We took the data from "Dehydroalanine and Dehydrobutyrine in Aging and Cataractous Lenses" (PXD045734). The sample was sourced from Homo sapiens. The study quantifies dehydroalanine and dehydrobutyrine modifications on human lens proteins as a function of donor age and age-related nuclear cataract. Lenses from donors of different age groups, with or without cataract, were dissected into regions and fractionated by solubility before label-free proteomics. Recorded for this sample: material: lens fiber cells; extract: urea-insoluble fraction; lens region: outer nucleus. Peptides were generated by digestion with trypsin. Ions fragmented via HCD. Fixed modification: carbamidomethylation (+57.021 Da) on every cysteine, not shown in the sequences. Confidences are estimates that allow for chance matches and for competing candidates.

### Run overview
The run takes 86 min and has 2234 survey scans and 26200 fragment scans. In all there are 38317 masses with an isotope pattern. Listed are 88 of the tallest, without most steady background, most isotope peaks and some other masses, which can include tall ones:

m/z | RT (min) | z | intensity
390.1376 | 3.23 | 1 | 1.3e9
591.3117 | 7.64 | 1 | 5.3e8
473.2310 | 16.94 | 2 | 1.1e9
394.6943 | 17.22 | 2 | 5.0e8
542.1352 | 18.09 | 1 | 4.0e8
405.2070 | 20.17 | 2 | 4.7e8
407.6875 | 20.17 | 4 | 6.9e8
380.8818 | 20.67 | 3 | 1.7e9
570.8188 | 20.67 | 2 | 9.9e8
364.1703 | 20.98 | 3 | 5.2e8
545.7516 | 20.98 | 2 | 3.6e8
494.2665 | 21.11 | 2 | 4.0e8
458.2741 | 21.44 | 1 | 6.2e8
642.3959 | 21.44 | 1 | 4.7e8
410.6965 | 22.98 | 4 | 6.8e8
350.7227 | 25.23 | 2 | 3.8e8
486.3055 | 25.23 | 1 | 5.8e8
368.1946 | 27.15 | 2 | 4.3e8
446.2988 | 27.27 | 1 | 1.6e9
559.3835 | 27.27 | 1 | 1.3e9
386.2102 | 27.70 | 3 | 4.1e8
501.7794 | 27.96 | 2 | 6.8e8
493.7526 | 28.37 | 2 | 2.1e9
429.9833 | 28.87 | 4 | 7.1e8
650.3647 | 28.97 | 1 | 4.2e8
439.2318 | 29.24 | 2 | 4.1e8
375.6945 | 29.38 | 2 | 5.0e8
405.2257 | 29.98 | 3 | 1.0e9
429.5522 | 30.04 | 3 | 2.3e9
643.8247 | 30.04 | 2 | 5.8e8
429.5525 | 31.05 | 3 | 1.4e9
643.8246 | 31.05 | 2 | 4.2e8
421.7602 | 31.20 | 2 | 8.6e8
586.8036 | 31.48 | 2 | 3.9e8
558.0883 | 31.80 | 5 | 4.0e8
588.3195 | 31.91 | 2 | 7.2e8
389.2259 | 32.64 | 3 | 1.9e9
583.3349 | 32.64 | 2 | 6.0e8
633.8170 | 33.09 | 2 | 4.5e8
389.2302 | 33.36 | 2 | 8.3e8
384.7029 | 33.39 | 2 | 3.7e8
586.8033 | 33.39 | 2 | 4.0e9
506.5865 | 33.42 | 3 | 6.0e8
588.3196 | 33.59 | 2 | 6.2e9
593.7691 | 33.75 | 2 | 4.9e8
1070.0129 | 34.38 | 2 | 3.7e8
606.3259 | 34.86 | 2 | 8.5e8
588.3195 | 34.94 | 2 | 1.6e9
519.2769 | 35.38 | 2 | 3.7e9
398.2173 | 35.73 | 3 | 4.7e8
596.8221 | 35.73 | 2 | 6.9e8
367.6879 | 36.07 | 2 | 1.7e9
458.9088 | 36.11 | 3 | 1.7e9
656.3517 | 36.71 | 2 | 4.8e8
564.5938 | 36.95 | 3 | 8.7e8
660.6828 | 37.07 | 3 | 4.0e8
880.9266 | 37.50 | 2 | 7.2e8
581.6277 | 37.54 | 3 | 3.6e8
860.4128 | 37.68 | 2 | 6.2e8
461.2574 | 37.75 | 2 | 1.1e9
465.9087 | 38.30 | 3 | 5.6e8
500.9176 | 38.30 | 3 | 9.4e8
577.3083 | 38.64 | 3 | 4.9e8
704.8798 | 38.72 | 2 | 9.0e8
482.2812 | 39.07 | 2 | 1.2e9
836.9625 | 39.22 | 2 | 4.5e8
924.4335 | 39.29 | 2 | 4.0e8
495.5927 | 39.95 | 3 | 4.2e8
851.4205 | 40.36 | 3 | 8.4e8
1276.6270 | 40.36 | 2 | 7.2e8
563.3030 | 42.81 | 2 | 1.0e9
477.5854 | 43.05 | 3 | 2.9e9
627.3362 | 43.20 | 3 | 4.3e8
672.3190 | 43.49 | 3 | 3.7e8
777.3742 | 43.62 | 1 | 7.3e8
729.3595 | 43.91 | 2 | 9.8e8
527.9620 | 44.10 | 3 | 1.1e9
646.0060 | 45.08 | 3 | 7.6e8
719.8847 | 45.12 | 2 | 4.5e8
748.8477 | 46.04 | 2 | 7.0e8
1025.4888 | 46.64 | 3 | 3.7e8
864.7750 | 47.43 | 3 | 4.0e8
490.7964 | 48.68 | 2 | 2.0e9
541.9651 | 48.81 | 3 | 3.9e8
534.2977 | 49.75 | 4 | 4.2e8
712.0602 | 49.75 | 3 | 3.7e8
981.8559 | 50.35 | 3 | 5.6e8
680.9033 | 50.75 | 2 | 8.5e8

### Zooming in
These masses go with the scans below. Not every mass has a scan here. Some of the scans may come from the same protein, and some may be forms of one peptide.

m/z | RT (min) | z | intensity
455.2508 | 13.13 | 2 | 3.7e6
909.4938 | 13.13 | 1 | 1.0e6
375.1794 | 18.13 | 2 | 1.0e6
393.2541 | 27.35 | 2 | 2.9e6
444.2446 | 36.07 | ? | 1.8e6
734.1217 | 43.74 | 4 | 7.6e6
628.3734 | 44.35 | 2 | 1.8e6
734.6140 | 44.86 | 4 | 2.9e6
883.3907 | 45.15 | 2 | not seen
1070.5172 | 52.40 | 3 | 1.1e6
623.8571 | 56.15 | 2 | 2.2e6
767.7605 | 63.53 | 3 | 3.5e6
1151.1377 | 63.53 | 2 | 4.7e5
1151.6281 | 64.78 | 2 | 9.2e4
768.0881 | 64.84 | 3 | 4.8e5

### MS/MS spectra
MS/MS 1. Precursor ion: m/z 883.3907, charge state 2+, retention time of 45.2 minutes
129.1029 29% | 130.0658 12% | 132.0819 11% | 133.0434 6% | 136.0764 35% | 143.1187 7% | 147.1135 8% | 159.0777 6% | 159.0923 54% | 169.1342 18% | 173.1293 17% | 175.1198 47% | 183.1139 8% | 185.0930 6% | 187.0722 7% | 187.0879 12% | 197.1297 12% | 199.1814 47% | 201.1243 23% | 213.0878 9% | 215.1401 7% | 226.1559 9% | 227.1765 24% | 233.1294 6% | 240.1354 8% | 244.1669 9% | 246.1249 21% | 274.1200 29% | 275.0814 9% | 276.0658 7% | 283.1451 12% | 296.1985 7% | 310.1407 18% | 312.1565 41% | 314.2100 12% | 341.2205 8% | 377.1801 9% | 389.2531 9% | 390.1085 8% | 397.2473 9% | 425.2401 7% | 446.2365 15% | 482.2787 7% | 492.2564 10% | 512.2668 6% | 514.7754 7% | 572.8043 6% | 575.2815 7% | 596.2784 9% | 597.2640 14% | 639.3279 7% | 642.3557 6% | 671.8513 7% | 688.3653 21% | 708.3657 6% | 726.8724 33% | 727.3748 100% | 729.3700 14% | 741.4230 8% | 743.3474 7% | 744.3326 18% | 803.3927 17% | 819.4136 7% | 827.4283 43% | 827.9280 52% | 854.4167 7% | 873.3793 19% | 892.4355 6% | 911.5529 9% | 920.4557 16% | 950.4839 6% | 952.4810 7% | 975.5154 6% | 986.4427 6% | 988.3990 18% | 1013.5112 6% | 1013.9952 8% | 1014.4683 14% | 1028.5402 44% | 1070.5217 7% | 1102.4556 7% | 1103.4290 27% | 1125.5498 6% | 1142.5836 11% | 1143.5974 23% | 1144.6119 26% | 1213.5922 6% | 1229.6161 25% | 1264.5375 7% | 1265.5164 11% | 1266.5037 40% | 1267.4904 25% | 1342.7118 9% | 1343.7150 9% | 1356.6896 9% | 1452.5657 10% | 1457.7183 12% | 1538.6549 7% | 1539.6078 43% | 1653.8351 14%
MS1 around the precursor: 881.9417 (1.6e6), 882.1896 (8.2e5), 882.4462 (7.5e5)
Proposed sequence: LISWYDN[Deamidated]EFGYSN[Deamidated]R, probability 0.99
From: Glyceraldehyde-3-phosphate dehydrogenase (GAPDH, P04406)
Matched peaks:
* 175.1198 = y1+
* 377.1801 = y3+
* 597.2640 = y5+
* 744.3326 = y6+
* 873.3793 = y7+
* 988.3990 = y8+
* 1103.4290 = y9+
* 1266.5037 = y10+
* 1452.5657 = y11+
* 1539.6078 = y12+
* 227.1765 = b2+
* 314.2100 = b3+
* 296.1985 = b3-H2O+
* 482.2787 = b4-H2O+
* 199.1814 = a2+
* 136.0764 = immonium Y
* 159.0923 = immonium W

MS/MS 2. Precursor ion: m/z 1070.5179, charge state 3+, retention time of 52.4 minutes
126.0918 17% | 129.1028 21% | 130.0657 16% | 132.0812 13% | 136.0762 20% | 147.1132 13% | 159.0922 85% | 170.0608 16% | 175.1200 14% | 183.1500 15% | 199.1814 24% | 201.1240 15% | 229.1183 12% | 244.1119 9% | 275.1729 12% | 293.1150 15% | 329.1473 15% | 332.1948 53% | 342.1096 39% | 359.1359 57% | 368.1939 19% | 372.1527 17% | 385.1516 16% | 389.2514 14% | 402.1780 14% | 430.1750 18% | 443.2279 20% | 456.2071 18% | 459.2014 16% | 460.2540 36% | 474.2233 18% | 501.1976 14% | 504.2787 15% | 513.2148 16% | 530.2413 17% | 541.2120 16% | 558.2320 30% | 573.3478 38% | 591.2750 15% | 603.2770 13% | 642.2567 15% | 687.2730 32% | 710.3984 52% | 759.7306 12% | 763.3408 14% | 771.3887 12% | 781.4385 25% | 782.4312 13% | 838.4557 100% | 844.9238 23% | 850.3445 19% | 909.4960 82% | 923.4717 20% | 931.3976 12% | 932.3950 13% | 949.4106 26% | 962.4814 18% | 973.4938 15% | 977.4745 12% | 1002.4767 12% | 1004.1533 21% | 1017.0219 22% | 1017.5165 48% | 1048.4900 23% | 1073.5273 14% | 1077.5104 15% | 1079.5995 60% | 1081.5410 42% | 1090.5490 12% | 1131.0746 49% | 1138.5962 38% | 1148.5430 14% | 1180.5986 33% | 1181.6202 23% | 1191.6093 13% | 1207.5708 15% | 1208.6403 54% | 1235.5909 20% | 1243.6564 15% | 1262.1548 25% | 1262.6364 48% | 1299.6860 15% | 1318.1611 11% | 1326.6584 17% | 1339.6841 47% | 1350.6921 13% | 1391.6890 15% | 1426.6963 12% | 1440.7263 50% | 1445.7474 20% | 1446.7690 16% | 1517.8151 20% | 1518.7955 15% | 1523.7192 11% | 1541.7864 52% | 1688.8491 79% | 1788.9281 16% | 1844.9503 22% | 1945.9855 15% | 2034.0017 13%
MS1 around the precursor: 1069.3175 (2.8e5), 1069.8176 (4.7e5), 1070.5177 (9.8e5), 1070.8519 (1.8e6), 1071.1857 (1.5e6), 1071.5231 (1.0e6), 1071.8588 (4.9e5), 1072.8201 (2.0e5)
Proposed sequence: WGDAGAEYVVESTGVFTTMEK[Acetyl]AGAHLQGGAK, probability 0.90
From: Glyceraldehyde-3-phosphate dehydrogenase (GAPDH, P04406)
Matched peaks:
* 147.1132 = y1+
* 275.1729 = y3+
* 332.1948 = y4+
* 460.2540 = y5+
* 573.3478 = y6+
* 710.3984 = y7+
* 781.4385 = y8+
* 838.4557 = y9+
* 909.4960 = y10+
* 1079.5995 = y11+
* 1208.6403 = y12+
* 1339.6841 = y13+
* 1440.7263 = y14+
* 1541.7864 = y15+
* 771.3887 = y15++
* 1688.8491 = y16+
* 844.9238 = y16++
* 1844.9503 = y18+
* 1945.9855 = y19+
* 973.4938 = y19++
* 1017.0219 = y20++
* 1081.5410 = y21++
* 1131.0746 = y22++
* 1180.5986 = y23++
* 1262.1548 = y24++
* 1326.6584 = y25++
* 244.1119 = b2+
* 359.1359 = b3+
* 430.1750 = b4+
* 558.2320 = b6+
* 687.2730 = b7+
* 850.3445 = b8+
* 949.4106 = b9+
* 1048.4900 = b10+
* 129.1028 = y1-H2O+
* 201.1240 = y2-NH3+
* 443.2279 = y5-NH3+
* 1191.6093 = y12-NH3+
* 1318.1611 = y25-NH3++
* 931.3976 = b9-H2O+
* 1523.7192 = b30-NH3++
* 402.1780 = a4+
* 530.2413 = a6+
* 229.1183 = internal-VE
* 293.1150 = internal-EY
* 329.1473 = internal-AGAE
* 126.0918 = immonium K(ac)-NH3
* 136.0762 = immonium Y
* 159.0922 = immonium W
* 932.3950 = b9-H2O+ isotope
* 1017.5165 = y20++ isotope

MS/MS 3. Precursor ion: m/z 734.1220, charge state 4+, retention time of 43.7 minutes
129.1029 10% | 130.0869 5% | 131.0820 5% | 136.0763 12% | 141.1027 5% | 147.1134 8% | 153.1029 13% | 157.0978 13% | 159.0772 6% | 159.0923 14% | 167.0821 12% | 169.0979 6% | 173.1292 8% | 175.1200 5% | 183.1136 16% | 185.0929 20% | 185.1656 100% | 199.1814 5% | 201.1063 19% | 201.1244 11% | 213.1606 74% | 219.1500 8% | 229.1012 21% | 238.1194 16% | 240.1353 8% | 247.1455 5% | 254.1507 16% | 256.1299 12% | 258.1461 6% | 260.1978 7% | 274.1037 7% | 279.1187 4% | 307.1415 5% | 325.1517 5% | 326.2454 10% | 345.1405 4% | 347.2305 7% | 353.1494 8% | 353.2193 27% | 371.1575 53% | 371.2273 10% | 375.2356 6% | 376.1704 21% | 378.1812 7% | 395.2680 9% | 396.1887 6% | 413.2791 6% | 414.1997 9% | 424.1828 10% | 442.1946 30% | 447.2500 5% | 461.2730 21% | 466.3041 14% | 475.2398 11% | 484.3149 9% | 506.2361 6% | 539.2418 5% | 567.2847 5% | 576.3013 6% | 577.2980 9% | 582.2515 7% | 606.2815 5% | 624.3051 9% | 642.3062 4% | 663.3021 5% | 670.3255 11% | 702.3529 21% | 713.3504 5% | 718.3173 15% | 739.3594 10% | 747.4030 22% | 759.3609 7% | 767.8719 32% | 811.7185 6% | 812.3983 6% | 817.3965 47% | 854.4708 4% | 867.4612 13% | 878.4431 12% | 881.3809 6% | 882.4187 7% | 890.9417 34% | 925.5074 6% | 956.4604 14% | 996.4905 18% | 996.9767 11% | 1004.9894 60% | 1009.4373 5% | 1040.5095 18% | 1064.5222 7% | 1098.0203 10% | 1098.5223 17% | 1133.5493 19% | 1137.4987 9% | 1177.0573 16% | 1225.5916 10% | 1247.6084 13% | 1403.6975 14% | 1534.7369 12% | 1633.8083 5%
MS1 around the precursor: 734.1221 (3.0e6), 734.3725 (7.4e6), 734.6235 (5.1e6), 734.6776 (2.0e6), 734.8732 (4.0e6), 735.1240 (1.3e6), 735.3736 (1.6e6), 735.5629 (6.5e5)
Proposed sequence: VIISAPSADAPMFVMGVNHEKYDNSLK, probability 0.99
From: Glyceraldehyde-3-phosphate dehydrogenase (GAPDH, P04406)
Matched peaks:
* 147.1134 = y1+
* 260.1978 = y2+
* 347.2305 = y3+
* 461.2730 = y4+
* 576.3013 = y5+
* 739.3594 = y6+
* 867.4612 = y7+
* 567.2847 = y9++
* 1247.6084 = y10+
* 624.3051 = y10++
* 1403.6975 = y12+
* 702.3529 = y12++
* 1534.7369 = y13+
* 767.8719 = y13++
* 1633.8083 = y14+
* 890.9417 = y15++
* 956.4604 = y16++
* 1004.9894 = y17++
* 670.3255 = y17+++
* 1040.5095 = y18++
* 1098.0203 = y19++
* 1177.0573 = y21++
* 1225.5916 = y22++
* 213.1606 = b2+
* 326.2454 = b3+
* 413.2791 = b4+
* 484.3149 = b5+
* 854.4708 = b9+
* 925.5074 = b10+
* 129.1029 = y1-H2O+
* 130.0869 = y1-NH3+
* 759.3609 = y13-NH3++
* 395.2680 = b4-H2O+
* 466.3041 = b5-H2O+
* 185.1656 = a2+
* 131.0820 = internal-SA-CO
* 141.1027 = internal-AP-CO
* 157.0978 = internal-GV
* 159.0772 = internal-SA
* 167.0821 = internal-PS-H2O
* 169.0979 = internal-AP
* 173.1292 = internal-IS-CO
* 183.1136 = internal-IS-H2O
* 185.0929 = internal-PS
* 201.1063 = internal-PM-CO
* 201.1244 = internal-IS
* 219.1500 = internal-FV-CO
* 229.1012 = internal-PM
* 238.1194 = internal-SAP-H2O
* 240.1353 = internal-EK-H2O
* 247.1455 = internal-FV
* 256.1299 = internal-SAP
* 258.1461 = internal-EK
* 274.1037 = internal-SAD
* 279.1187 = internal-MF
* 345.1405 = internal-SADA
* 371.1575 = internal-PSAD
* 376.1704 = internal-PMF
* 442.1946 = internal-PSADA
* 475.2398 = internal-PMFV
* 606.2815 = internal-PMFVM
* 663.3021 = internal-PMFVMG
* 136.0763 = immonium Y
* 1098.5223 = y19++ isotope

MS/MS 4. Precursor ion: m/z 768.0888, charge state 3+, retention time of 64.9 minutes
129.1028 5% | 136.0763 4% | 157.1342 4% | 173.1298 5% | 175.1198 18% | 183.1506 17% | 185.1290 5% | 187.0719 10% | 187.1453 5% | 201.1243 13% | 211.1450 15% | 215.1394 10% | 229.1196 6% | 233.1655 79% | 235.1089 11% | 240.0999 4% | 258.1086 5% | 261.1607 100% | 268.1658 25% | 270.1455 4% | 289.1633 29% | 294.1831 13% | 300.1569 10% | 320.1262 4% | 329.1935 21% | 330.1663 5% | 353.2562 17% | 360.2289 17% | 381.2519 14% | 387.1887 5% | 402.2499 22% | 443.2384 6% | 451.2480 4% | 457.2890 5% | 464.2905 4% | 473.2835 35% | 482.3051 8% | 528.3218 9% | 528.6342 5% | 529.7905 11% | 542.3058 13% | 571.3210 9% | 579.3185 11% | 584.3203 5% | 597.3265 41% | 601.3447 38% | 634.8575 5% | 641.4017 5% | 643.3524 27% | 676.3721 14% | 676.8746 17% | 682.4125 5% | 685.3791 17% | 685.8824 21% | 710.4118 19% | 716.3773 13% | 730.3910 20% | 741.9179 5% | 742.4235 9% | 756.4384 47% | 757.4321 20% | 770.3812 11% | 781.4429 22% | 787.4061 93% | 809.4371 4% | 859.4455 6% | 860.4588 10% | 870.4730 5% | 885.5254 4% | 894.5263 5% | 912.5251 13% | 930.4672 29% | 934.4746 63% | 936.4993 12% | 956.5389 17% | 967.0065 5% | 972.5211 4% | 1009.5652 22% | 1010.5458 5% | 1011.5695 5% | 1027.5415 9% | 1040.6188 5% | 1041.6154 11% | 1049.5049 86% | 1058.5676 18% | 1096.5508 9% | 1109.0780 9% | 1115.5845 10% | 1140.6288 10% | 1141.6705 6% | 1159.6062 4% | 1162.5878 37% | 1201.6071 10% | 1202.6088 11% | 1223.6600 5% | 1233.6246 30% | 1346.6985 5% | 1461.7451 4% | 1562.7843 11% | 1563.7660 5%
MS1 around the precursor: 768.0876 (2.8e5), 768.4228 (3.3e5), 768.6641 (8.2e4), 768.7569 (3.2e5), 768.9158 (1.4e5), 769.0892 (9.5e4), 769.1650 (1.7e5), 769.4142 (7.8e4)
Proposed sequence: FLVPLGITN[Deamidated]IAIDFGEQALNR, probability 0.98
From: Mineralization regulator ANKH (ANKH, Q9HCJ1)
Matched peaks:
* 175.1198 = y1+
* 289.1633 = y2+
* 402.2499 = y3+
* 473.2835 = y4+
* 601.3447 = y5+
* 730.3910 = y6+
* 787.4061 = y7+
* 934.4746 = y8+
* 1049.5049 = y9+
* 1162.5878 = y10+
* 1233.6246 = y11+
* 1346.6985 = y12+
* 1461.7451 = y13+
* 1562.7843 = y14+
* 261.1607 = b2+
* 360.2289 = b3+
* 457.2890 = b4+
* 956.5389 = b9+
* 584.3203 = y5-NH3+
* 770.3812 = y7-NH3+
* 233.1655 = a2+
* 157.1342 = internal-IA-CO
* 183.1506 = internal-PL-CO
* 185.1290 = internal-IA
* 187.0719 = internal-GE
* 187.1453 = internal-IT-CO
* 201.1243 = internal-N[Deamidated]I-CO
* 211.1450 = internal-PL
* 215.1394 = internal-IT
* 229.1196 = internal-N[Deamidated]I
* 240.0999 = internal-EQ-H2O
* 258.1086 = internal-EQ
* 268.1658 = internal-PLG
* 300.1569 = internal-N[Deamidated]IA
* 320.1262 = internal-DFG
* 330.1663 = internal-ITN[Deamidated]
* 381.2519 = internal-PLGI
* 387.1887 = internal-GITN[Deamidated]
* 597.3265 = internal-PLGITN[Deamidated]

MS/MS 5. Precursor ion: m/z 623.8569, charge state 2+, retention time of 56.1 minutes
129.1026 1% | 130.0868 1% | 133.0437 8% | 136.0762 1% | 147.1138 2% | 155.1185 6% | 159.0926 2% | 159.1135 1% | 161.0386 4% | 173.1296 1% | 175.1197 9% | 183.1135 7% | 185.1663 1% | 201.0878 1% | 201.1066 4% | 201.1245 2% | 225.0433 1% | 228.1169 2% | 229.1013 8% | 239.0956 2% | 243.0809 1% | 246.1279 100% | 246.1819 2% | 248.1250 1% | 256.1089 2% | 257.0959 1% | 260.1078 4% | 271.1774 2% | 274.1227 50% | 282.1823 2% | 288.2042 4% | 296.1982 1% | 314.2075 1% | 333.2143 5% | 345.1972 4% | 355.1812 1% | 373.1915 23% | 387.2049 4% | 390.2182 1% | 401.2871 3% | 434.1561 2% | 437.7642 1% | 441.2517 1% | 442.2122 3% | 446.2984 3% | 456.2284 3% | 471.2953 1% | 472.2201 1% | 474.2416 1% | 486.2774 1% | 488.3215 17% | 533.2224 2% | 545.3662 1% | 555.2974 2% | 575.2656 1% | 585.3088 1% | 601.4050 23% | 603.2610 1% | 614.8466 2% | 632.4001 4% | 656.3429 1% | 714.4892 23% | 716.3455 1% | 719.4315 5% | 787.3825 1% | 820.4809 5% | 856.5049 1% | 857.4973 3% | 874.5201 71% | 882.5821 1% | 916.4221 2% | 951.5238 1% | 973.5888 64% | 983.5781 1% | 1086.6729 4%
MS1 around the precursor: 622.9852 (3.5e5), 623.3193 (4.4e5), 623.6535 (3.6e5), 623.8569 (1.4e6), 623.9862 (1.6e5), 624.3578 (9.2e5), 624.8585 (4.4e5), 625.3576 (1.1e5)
Proposed sequence: CLVSLILCIR, probability 0.98
From: Mucolipin-3 (MCOLN3, Q8TDD5)
Matched peaks:
* 175.1197 = y1+
* 288.2042 = y2+
* 874.5201 = y7+
* 437.7642 = y7++
* 973.5888 = y8+
* 1086.6729 = y9+
* 274.1227 = b2+
* 373.1915 = b3+
* 271.1774 = y2-NH3+
* 856.5049 = y7-H2O+
* 857.4973 = y7-NH3+
* 256.1089 = b2-H2O+
* 355.1812 = b3-H2O+
* 442.2122 = b4-H2O+
* 555.2974 = b5-H2O+
* 133.0437 = a1+
* 246.1279 = a2+
* 345.1972 = a3+
* 614.8466 = prec-H2O++
* 173.1296 = internal-SL-CO
* 183.1135 = internal-SL-H2O
* 201.1245 = internal-SL
* 296.1982 = internal-SLI-H2O
* 314.2075 = internal-SLI
* 387.2049 = internal-ILC

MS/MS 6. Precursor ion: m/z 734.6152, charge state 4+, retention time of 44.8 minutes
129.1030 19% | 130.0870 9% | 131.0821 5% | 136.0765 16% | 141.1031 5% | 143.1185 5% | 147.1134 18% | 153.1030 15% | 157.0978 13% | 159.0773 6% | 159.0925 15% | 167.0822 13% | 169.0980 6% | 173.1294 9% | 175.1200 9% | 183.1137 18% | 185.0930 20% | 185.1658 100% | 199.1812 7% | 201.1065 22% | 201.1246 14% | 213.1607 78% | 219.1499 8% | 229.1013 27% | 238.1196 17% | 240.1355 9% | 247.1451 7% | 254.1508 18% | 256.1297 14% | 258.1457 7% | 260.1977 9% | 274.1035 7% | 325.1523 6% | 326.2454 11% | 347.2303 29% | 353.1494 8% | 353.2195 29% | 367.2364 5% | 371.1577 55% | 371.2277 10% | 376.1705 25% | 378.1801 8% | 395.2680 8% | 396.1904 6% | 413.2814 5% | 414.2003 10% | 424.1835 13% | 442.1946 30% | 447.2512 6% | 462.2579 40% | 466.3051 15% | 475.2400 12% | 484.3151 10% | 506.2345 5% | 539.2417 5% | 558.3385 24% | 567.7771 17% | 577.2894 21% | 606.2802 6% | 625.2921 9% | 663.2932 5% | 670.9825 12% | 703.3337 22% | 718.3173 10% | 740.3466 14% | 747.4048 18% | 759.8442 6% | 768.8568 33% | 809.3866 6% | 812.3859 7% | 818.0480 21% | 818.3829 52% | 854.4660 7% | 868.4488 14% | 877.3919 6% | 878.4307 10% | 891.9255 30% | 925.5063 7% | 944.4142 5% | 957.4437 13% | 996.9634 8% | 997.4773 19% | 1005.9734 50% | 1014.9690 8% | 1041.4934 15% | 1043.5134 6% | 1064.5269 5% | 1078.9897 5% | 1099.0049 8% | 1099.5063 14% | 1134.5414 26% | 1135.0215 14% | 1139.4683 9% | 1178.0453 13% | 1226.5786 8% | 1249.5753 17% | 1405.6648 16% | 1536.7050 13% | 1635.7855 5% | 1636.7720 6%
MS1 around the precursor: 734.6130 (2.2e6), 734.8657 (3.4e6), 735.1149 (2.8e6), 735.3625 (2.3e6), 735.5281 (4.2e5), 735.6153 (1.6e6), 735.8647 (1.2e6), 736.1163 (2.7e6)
Relative to scan 3, this peptide measures about 1.97 Da heavier. The peaks in common include scan 3's b3+, b4+, b5+, b9+, b10+, y1+, y2+ and y3+. Moved by the same mass, divided by the ion's charge: that scan's y10+ to 1249.5753, y10++ to 625.2921, y12+ to 1405.6648, y12++ to 703.3337, y13+ to 1536.7050.
Proposed sequence: VIISAPSADAPMFVMGVN[Deamidated]HEKYDN[Deamidated]SLK, probability 0.99
From: Glyceraldehyde-3-phosphate dehydrogenase (GAPDH, P04406)
Matched peaks:
* 147.1134 = y1+
* 260.1977 = y2+
* 347.2303 = y3+
* 462.2579 = y4+
* 577.2894 = y5+
* 740.3466 = y6+
* 868.4488 = y7+
* 1134.5414 = y9+
* 567.7771 = y9++
* 1249.5753 = y10+
* 625.2921 = y10++
* 1405.6648 = y12+
* 703.3337 = y12++
* 1536.7050 = y13+
* 768.8568 = y13++
* 1635.7855 = y14+
* 891.9255 = y15++
* 957.4437 = y16++
* 1005.9734 = y17++
* 670.9825 = y17+++
* 1041.4934 = y18++
* 1099.0049 = y19++
* 1178.0453 = y21++
* 1226.5786 = y22++
* 818.0480 = y22+++
* 213.1607 = b2+
* 326.2454 = b3+
* 413.2814 = b4+
* 484.3151 = b5+
* 854.4660 = b9+
* 925.5063 = b10+
* 129.1030 = y1-H2O+
* 130.0870 = y1-NH3+
* 759.8442 = y13-H2O++
* 809.3866 = y14-H2O++
* 996.9634 = y17-H2O++
* 395.2680 = b4-H2O+
* 466.3051 = b5-H2O+
* 185.1658 = a2+
* 131.0821 = internal-SA-CO
* 141.1031 = internal-AP-CO
* 157.0978 = internal-GV
* 159.0773 = internal-SA
* 167.0822 = internal-PS-H2O
* 169.0980 = internal-AP
* 173.1294 = internal-IS-CO
* 183.1137 = internal-IS-H2O
* 185.0930 = internal-PS
* 201.1065 = internal-PM-CO
* 201.1246 = internal-IS
* 219.1499 = internal-FV-CO
* 229.1013 = internal-PM
* 238.1196 = internal-SAP-H2O
* 240.1355 = internal-EK-H2O
* 247.1451 = internal-FV
* 256.1297 = internal-SAP
* 258.1457 = internal-EK
* 274.1035 = internal-SAD
* 371.1577 = internal-PSAD
* 376.1705 = internal-PMF
* 442.1946 = internal-PSADA
* 475.2400 = internal-PMFV
* 606.2802 = internal-PMFVM
* 136.0765 = immonium Y
* 818.3829 = y22+++ isotope
* 1099.5063 = y19++ isotope

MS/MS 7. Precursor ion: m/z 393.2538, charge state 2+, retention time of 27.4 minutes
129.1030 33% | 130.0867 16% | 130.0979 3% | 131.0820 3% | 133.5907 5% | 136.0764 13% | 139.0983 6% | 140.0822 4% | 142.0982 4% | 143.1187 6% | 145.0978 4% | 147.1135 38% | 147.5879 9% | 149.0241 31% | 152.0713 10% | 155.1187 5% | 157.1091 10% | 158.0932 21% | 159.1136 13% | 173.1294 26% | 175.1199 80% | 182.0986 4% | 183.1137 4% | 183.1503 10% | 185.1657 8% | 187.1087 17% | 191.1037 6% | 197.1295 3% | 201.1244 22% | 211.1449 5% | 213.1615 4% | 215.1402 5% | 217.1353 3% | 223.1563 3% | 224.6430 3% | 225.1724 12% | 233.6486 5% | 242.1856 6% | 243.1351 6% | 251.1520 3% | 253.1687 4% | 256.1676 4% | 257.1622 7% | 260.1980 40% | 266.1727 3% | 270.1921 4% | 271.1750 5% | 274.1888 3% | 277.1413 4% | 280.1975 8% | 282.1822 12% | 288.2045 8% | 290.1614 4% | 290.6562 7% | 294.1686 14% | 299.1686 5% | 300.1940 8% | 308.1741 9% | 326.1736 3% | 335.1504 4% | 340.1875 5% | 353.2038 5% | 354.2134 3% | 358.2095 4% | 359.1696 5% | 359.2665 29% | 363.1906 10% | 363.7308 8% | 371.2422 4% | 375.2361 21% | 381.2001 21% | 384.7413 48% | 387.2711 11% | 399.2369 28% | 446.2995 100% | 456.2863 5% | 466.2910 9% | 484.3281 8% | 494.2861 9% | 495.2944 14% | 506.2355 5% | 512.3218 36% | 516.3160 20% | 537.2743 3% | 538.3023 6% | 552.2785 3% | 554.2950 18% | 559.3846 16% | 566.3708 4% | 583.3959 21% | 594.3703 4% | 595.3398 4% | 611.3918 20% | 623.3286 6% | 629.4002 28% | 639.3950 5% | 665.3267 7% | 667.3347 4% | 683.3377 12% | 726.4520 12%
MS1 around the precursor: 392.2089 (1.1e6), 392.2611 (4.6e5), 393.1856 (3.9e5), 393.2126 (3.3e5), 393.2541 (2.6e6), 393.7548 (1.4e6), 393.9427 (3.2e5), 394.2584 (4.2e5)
Proposed sequence: KAAQVIR, probability 0.55; else VGNKLVR, probability 0.35
From: Dynein axonemal heavy chain 6 (DNAH6, Q9C0G6), if the peptide is right
Matched peaks (first sequence):
* 175.1199 = y1+
* 288.2045 = y2+
* 387.2711 = y3+
* 271.1750 = b3+
* 399.2369 = b4+
* 611.3918 = b6+
* 157.1091 = y1-H2O+
* 158.0932 = y1-NH3+
* 270.1921 = y2-H2O+
* 183.1137 = b2-NH3+
* 253.1687 = b3-H2O+
* 371.2422 = a4+
* 583.3959 = a6+
* 384.7413 = prec-NH3++

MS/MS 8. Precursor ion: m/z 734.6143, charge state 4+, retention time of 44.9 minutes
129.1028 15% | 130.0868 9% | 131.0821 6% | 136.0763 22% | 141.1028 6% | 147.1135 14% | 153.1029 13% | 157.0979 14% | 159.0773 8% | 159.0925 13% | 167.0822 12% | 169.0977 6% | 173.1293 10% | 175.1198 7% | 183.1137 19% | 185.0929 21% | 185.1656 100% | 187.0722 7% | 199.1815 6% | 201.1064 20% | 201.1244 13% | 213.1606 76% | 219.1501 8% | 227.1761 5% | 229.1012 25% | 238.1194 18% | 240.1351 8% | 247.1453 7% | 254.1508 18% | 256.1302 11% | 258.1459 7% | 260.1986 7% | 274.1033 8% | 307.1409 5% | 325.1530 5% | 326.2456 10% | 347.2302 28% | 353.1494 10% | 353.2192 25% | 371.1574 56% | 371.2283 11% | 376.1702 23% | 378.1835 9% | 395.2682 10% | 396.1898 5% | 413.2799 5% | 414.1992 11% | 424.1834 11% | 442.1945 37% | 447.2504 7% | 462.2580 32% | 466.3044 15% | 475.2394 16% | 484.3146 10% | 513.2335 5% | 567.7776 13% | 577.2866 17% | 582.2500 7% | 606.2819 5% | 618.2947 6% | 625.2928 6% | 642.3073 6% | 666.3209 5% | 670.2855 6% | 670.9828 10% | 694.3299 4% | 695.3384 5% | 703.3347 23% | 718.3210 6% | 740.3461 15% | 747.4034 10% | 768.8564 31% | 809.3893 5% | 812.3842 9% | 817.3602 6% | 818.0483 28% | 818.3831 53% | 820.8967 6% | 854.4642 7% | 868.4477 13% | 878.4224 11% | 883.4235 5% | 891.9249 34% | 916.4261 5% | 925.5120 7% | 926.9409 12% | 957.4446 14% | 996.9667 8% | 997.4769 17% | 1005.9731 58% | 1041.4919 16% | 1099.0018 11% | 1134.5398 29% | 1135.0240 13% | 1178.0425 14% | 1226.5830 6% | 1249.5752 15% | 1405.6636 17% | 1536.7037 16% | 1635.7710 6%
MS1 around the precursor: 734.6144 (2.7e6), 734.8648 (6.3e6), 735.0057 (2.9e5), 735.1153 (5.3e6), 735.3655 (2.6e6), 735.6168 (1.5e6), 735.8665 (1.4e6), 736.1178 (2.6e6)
Same precursor as scan 6 and at about the same time. The peaks in common include that scan's y15++, y16++, y17++, y17+++, y18++, y19++, y21++ and y22+++.
Proposed sequence: VIISAPSADAPMFVMGVN[Deamidated]HEKYDN[Deamidated]SLK, probability 0.99
From: Glyceraldehyde-3-phosphate dehydrogenase (GAPDH, P04406)
Matched peaks:
* 147.1135 = y1+
* 260.1986 = y2+
* 347.2302 = y3+
* 462.2580 = y4+
* 577.2866 = y5+
* 740.3461 = y6+
* 868.4477 = y7+
* 997.4769 = y8+
* 1134.5398 = y9+
* 567.7776 = y9++
* 1249.5752 = y10+
* 625.2928 = y10++
* 1405.6636 = y12+
* 703.3347 = y12++
* 1536.7037 = y13+
* 768.8564 = y13++
* 1635.7710 = y14+
* 818.3831 = y14++
* 891.9249 = y15++
* 957.4446 = y16++
* 1005.9731 = y17++
* 670.9828 = y17+++
* 1041.4919 = y18++
* 1099.0018 = y19++
* 1178.0425 = y21++
* 818.0483 = y22+++
* 213.1606 = b2+
* 326.2456 = b3+
* 413.2799 = b4+
* 484.3146 = b5+
* 854.4642 = b9+
* 925.5120 = b10+
* 129.1028 = y1-H2O+
* 130.0868 = y1-NH3+
* 694.3299 = y12-H2O++
* 809.3893 = y14-H2O++
* 996.9667 = y17-H2O++
* 395.2682 = b4-H2O+
* 466.3044 = b5-H2O+
* 185.1656 = a2+
* 131.0821 = internal-SA-CO
* 141.1028 = internal-AP-CO
* 157.0979 = internal-GV
* 159.0773 = internal-SA
* 167.0822 = internal-PS-H2O
* 169.0977 = internal-AP
* 173.1293 = internal-IS-CO
* 183.1137 = internal-IS-H2O
* 185.0929 = internal-PS
* 187.0722 = internal-AD
* 199.1815 = internal-II-CO
* 201.1064 = internal-PM-CO
* 201.1244 = internal-IS
* 219.1501 = internal-FV-CO
* 227.1761 = internal-II
* 229.1012 = internal-PM
* 238.1194 = internal-SAP-H2O
* 240.1351 = internal-EK-H2O
* 247.1453 = internal-FV
* 256.1302 = internal-SAP
* 258.1459 = internal-EK
* 274.1033 = internal-SAD
* 371.1574 = internal-PSAD
* 376.1702 = internal-PMF
* 378.1835 = internal-MFV
* 442.1945 = internal-PSADA
* 475.2394 = internal-PMFV
* 606.2819 = internal-PMFVM
* 136.0763 = immonium Y

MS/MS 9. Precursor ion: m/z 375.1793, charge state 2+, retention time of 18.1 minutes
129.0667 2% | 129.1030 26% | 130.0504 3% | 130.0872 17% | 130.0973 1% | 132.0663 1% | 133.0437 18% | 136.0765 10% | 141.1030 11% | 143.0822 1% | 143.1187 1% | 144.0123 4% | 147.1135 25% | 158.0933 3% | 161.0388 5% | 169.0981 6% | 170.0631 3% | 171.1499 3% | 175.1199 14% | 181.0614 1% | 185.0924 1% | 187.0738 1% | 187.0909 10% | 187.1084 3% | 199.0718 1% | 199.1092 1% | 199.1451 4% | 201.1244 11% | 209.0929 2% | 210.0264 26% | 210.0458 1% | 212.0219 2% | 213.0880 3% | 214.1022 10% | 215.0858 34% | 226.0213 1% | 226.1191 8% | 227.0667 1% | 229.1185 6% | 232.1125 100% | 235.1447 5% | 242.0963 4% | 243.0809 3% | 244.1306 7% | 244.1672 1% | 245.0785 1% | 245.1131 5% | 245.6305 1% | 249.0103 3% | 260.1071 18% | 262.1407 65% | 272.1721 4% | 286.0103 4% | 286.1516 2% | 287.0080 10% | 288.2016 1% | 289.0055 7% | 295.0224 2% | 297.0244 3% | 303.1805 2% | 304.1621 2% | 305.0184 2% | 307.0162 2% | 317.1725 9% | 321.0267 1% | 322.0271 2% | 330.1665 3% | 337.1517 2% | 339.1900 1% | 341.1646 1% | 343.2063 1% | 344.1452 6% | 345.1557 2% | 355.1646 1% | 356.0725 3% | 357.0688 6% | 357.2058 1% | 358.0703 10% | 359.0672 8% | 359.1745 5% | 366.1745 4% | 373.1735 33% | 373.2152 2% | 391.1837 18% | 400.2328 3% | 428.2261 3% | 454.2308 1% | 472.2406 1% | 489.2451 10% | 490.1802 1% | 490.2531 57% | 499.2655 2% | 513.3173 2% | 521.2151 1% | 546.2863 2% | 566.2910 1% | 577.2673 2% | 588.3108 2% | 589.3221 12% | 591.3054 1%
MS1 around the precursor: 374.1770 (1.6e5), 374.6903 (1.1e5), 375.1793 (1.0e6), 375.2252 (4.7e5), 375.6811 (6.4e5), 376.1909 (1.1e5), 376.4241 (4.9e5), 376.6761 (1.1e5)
Proposed sequence: MAGVEDK, probability 0.75
From: Dynein axonemal heavy chain 6 (DNAH6, Q9C0G6), if the peptide is right
Matched peaks:
* 147.1135 = y1+
* 262.1407 = y2+
* 391.1837 = y3+
* 490.2531 = y4+
* 245.6305 = y4++
* 260.1071 = b3+
* 359.1745 = b4+
* 129.1030 = y1-H2O+
* 130.0872 = y1-NH3+
* 244.1306 = y2-H2O+
* 245.1131 = y2-NH3+
* 373.1735 = y3-H2O+
* 472.2406 = y4-H2O+
* 242.0963 = b3-H2O+
* 341.1646 = b4-H2O+
* 232.1125 = a3+
* 366.1745 = prec-H2O++
* 129.0667 = internal-AG
* 201.1244 = internal-VE-CO
* 227.0667 = internal-ED-H2O
* 229.1185 = internal-VE
* 245.0785 = internal-ED
* 344.1452 = internal-VED

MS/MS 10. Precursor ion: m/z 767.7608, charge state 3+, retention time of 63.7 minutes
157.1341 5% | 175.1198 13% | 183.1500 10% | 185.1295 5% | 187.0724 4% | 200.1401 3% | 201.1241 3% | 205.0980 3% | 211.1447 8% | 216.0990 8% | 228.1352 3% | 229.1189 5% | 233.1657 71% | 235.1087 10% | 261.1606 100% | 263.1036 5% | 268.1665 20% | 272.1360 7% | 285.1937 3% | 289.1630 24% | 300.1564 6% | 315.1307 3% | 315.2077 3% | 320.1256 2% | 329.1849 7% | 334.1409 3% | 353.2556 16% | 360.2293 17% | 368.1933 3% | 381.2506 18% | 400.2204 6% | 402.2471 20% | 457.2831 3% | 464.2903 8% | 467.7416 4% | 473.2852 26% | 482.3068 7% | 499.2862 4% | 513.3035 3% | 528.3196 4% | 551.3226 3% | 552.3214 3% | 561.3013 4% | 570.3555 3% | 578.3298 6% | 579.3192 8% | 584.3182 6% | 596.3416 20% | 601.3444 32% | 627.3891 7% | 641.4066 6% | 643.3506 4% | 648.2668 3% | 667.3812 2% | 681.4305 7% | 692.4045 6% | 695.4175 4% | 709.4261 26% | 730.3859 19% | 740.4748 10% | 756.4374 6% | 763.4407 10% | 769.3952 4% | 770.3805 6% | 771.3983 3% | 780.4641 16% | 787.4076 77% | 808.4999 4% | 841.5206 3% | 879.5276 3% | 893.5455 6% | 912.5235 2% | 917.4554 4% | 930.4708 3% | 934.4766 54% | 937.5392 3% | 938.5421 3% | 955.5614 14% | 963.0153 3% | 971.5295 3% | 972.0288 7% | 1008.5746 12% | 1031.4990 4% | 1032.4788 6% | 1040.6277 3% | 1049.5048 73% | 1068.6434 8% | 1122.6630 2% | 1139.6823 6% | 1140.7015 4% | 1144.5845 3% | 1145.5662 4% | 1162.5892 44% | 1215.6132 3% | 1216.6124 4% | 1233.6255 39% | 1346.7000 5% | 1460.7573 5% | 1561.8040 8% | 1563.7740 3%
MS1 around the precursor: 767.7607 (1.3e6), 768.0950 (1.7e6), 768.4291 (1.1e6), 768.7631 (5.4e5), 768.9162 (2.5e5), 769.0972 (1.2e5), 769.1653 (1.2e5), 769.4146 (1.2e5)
Compared with scan 4, this peptide measures about 0.98 Da lighter. Shared peaks include that scan's y5+, y6+, y7+, y8+, y9+, y10+, y11+ and y12+. Shifted by that mass: that scan's b9+ to 955.5614, y13+ to 1460.7573, y14+ to 1561.8040.
Proposed sequence: FLVPLGITNIAIDFGEQALNR, probability 0.99
From: Mineralization regulator ANKH (ANKH, Q9HCJ1)
Matched peaks:
* 175.1198 = y1+
* 289.1630 = y2+
* 402.2471 = y3+
* 473.2852 = y4+
* 601.3444 = y5+
* 730.3859 = y6+
* 787.4076 = y7+
* 934.4766 = y8+
* 467.7416 = y8++
* 1049.5048 = y9+
* 1162.5892 = y10+
* 1233.6255 = y11+
* 1346.7000 = y12+
* 1460.7573 = y13+
* 1561.8040 = y14+
* 971.5295 = y18++
* 261.1606 = b2+
* 360.2293 = b3+
* 457.2831 = b4+
* 627.3891 = b6+
* 740.4748 = b7+
* 841.5206 = b8+
* 955.5614 = b9+
* 1068.6434 = b10+
* 1139.6823 = b11+
* 272.1360 = y2-NH3+
* 584.3182 = y5-NH3+
* 769.3952 = y7-H2O+
* 770.3805 = y7-NH3+
* 917.4554 = y8-NH3+
* 1031.4990 = y9-H2O+
* 1032.4788 = y9-NH3+
* 1144.5845 = y10-H2O+
* 1145.5662 = y10-NH3+
* 1215.6132 = y11-H2O+
* 963.0153 = y18-NH3++
* 938.5421 = b9-NH3+
* 1122.6630 = b11-NH3+
* 233.1657 = a2+
* 157.1341 = internal-IA-CO
* 183.1500 = internal-PL-CO
* 185.1295 = internal-IA
* 187.0724 = internal-GE
* 200.1401 = internal-NI-CO
* 201.1241 = internal-ID-CO
* 205.0980 = internal-FG
* 211.1447 = internal-PL
* 216.0990 = internal-TN
* 228.1352 = internal-NI
* 229.1189 = internal-ID
* 235.1087 = internal-DF-CO
* 263.1036 = internal-DF
* 268.1665 = internal-PLG
* 300.1564 = internal-AID
* 315.1307 = internal-GEQ
* 320.1256 = internal-DFG
* 329.1849 = internal-ITN
* 334.1409 = internal-FGE
* 381.2506 = internal-PLGI
* 400.2204 = internal-TNIA
* 596.3416 = internal-PLGITN
* 1216.6124 = y11-H2O+ isotope

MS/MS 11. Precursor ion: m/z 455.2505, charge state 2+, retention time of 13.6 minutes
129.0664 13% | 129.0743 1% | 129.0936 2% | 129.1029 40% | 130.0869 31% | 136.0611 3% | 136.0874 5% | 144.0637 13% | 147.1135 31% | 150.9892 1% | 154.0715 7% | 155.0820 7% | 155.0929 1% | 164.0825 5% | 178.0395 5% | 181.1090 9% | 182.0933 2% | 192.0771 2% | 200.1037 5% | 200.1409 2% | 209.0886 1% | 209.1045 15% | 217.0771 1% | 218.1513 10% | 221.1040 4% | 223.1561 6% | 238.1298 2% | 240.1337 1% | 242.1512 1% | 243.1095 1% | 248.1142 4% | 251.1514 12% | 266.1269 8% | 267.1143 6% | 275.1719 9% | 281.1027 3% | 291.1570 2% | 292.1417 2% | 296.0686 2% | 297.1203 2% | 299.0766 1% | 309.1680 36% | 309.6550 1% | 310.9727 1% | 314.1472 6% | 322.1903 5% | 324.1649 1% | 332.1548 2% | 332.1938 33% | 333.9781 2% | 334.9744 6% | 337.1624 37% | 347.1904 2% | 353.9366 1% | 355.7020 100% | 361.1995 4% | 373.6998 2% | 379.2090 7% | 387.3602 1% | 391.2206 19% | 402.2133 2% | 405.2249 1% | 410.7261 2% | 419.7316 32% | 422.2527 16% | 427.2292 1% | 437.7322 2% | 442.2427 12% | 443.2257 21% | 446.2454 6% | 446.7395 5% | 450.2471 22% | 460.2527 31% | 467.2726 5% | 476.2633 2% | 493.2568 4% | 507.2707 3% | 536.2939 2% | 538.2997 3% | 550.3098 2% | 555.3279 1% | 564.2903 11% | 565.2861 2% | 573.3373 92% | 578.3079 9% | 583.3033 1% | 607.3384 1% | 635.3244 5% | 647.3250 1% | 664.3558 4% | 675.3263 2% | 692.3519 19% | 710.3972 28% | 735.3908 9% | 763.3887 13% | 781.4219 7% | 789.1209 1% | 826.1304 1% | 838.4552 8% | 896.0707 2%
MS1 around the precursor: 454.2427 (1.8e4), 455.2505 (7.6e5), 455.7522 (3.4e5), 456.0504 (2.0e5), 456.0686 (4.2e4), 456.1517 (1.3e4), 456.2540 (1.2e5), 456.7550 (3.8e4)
Against scan 2, the neutral mass is about 2300.05 Da lighter. Recurring here: that scan's y1+, y3+, y4+, y5+, y6+, y7+ and y9+.
Proposed sequence: AGAHLQGGAK, probability 0.99
From: Glyceraldehyde-3-phosphate dehydrogenase (GAPDH, P04406)
Matched peaks:
* 147.1135 = y1+
* 218.1513 = y2+
* 275.1719 = y3+
* 332.1938 = y4+
* 460.2527 = y5+
* 573.3373 = y6+
* 710.3972 = y7+
* 355.7020 = y7++
* 391.2206 = y8++
* 838.4552 = y9+
* 419.7316 = y9++
* 129.0664 = b2+
* 200.1037 = b3+
* 337.1624 = b4+
* 450.2471 = b5+
* 578.3079 = b6+
* 635.3244 = b7+
* 692.3519 = b8+
* 763.3887 = b9+
* 129.1029 = y1-H2O+
* 130.0869 = y1-NH3+
* 200.1409 = y2-H2O+
* 443.2257 = y5-NH3+
* 347.1904 = y7-NH3++
* 182.0933 = b3-H2O+
* 309.6550 = b7-NH3++
* 675.3263 = b8-NH3+
* 309.1680 = a4+
* 422.2527 = a5+
* 550.3098 = a6+
* 664.3558 = a8+
* 735.3908 = a9+
* 446.2454 = prec-H2O++
* 446.7395 = prec-NH3++
* 181.1090 = internal-AH-CO
* 209.1045 = internal-AH
* 223.1561 = internal-HL-CO
* 242.1512 = internal-LQ
* 243.1095 = internal-QGG
* 251.1514 = internal-HL
* 266.1269 = internal-GAH
* 314.1472 = internal-QGGA
* 322.1903 = internal-AHL
* 379.2090 = internal-HLQ

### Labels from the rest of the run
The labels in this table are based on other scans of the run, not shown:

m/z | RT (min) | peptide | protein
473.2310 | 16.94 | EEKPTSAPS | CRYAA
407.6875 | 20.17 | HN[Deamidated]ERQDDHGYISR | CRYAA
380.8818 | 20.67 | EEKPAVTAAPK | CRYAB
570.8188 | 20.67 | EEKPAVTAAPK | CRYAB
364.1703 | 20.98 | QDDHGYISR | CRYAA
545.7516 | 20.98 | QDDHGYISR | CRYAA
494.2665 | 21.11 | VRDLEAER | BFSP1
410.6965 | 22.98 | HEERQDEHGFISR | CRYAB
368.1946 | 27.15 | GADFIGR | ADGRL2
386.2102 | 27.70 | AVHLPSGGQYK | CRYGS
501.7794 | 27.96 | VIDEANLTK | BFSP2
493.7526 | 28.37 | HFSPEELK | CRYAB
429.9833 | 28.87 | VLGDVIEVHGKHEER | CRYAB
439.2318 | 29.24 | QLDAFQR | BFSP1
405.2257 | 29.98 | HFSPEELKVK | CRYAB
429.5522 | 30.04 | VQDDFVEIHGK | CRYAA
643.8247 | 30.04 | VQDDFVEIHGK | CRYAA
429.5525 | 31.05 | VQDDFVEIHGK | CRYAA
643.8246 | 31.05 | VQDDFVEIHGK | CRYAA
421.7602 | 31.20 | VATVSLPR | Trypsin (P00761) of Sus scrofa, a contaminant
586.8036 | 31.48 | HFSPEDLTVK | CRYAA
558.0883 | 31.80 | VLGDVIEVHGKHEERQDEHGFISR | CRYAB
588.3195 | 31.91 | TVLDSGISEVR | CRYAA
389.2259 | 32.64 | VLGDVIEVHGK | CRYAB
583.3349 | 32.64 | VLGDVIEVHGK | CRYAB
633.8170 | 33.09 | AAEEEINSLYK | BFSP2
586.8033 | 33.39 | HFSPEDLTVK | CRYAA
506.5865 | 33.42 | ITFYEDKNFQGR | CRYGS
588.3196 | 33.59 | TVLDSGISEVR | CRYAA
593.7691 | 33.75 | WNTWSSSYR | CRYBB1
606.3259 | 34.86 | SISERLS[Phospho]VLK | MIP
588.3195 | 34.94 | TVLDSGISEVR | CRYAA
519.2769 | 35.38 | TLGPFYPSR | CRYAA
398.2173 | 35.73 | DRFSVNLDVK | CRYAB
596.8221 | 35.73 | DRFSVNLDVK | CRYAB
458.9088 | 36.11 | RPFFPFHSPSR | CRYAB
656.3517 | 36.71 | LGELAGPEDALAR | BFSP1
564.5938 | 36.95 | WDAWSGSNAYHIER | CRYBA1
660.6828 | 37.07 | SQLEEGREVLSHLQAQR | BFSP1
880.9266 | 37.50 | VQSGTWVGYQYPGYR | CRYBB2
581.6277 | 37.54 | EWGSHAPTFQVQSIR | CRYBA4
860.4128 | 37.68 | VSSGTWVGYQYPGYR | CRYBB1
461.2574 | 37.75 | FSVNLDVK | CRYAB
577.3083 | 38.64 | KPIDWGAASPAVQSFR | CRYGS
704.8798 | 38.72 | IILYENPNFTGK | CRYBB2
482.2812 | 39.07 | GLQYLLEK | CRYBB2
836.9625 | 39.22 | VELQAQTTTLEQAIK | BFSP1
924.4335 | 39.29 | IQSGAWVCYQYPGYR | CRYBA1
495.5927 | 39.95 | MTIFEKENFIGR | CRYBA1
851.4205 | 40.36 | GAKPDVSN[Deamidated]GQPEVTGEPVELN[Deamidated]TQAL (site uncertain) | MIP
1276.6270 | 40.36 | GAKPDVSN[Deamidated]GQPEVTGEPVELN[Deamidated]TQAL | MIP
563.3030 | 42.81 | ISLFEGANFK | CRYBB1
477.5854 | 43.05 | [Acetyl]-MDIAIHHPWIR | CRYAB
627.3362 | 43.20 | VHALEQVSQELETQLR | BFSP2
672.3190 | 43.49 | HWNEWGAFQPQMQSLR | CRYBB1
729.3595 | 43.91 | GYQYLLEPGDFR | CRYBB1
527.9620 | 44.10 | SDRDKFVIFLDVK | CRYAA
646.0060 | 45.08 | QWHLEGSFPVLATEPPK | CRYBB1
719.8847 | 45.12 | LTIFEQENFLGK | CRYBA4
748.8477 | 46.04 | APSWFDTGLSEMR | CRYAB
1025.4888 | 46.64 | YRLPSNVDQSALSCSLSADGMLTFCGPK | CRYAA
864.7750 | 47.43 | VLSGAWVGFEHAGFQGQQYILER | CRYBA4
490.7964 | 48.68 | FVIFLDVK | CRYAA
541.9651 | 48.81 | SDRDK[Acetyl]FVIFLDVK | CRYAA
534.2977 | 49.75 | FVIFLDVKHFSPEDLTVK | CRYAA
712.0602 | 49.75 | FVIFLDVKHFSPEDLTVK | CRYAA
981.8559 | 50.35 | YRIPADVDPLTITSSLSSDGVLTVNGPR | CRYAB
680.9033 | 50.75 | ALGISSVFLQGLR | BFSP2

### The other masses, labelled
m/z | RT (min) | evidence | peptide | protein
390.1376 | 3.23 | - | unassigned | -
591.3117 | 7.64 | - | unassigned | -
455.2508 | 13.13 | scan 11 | AGAHLQGGAK | GAPDH
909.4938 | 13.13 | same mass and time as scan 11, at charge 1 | AGAHLQGGAK | GAPDH
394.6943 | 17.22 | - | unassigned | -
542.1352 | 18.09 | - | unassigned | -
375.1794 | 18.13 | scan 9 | MAGVEDK (uncertain) | DNAH6, if the peptide is right
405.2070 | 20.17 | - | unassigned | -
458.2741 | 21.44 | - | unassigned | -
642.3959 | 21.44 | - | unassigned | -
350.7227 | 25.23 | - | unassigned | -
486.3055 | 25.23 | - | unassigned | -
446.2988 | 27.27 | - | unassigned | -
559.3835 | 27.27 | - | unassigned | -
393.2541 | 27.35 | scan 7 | KAAQVIR (uncertain) | DNAH6, if the peptide is right
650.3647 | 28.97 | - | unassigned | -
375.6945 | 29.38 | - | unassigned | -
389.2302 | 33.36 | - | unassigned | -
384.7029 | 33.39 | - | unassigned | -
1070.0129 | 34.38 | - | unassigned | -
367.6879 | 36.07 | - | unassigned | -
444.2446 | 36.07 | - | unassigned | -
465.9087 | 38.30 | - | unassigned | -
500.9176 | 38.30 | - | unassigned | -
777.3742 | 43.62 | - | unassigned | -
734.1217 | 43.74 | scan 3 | VIISAPSADAPMFVMGVNHEKYDNSLK | GAPDH
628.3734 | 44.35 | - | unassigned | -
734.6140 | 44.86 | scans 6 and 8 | VIISAPSADAPMFVMGVN[Deamidated]HEKYDN[Deamidated]SLK | GAPDH
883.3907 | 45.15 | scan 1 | LISWYDN[Deamidated]EFGYSN[Deamidated]R | GAPDH
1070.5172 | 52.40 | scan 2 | WGDAGAEYVVESTGVFTTMEK[Acetyl]AGAHLQGGAK | GAPDH
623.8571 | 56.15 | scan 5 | CLVSLILCIR | MCOLN3
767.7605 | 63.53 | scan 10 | FLVPLGITNIAIDFGEQALNR | ANKH
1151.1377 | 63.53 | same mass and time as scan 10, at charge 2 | FLVPLGITNIAIDFGEQALNR | ANKH
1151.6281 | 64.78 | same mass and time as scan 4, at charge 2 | FLVPLGITN[Deamidated]IAIDFGEQALNR | ANKH
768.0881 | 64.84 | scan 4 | FLVPLGITN[Deamidated]IAIDFGEQALNR | ANKH

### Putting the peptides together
- Scans 1, 2, 3, 6, 8 and 11: 4 peptides of Glyceraldehyde-3-phosphate dehydrogenase (GAPDH, P04406). These scans cover residues 87-117, 119-145 and 310-323 of its 335 residues.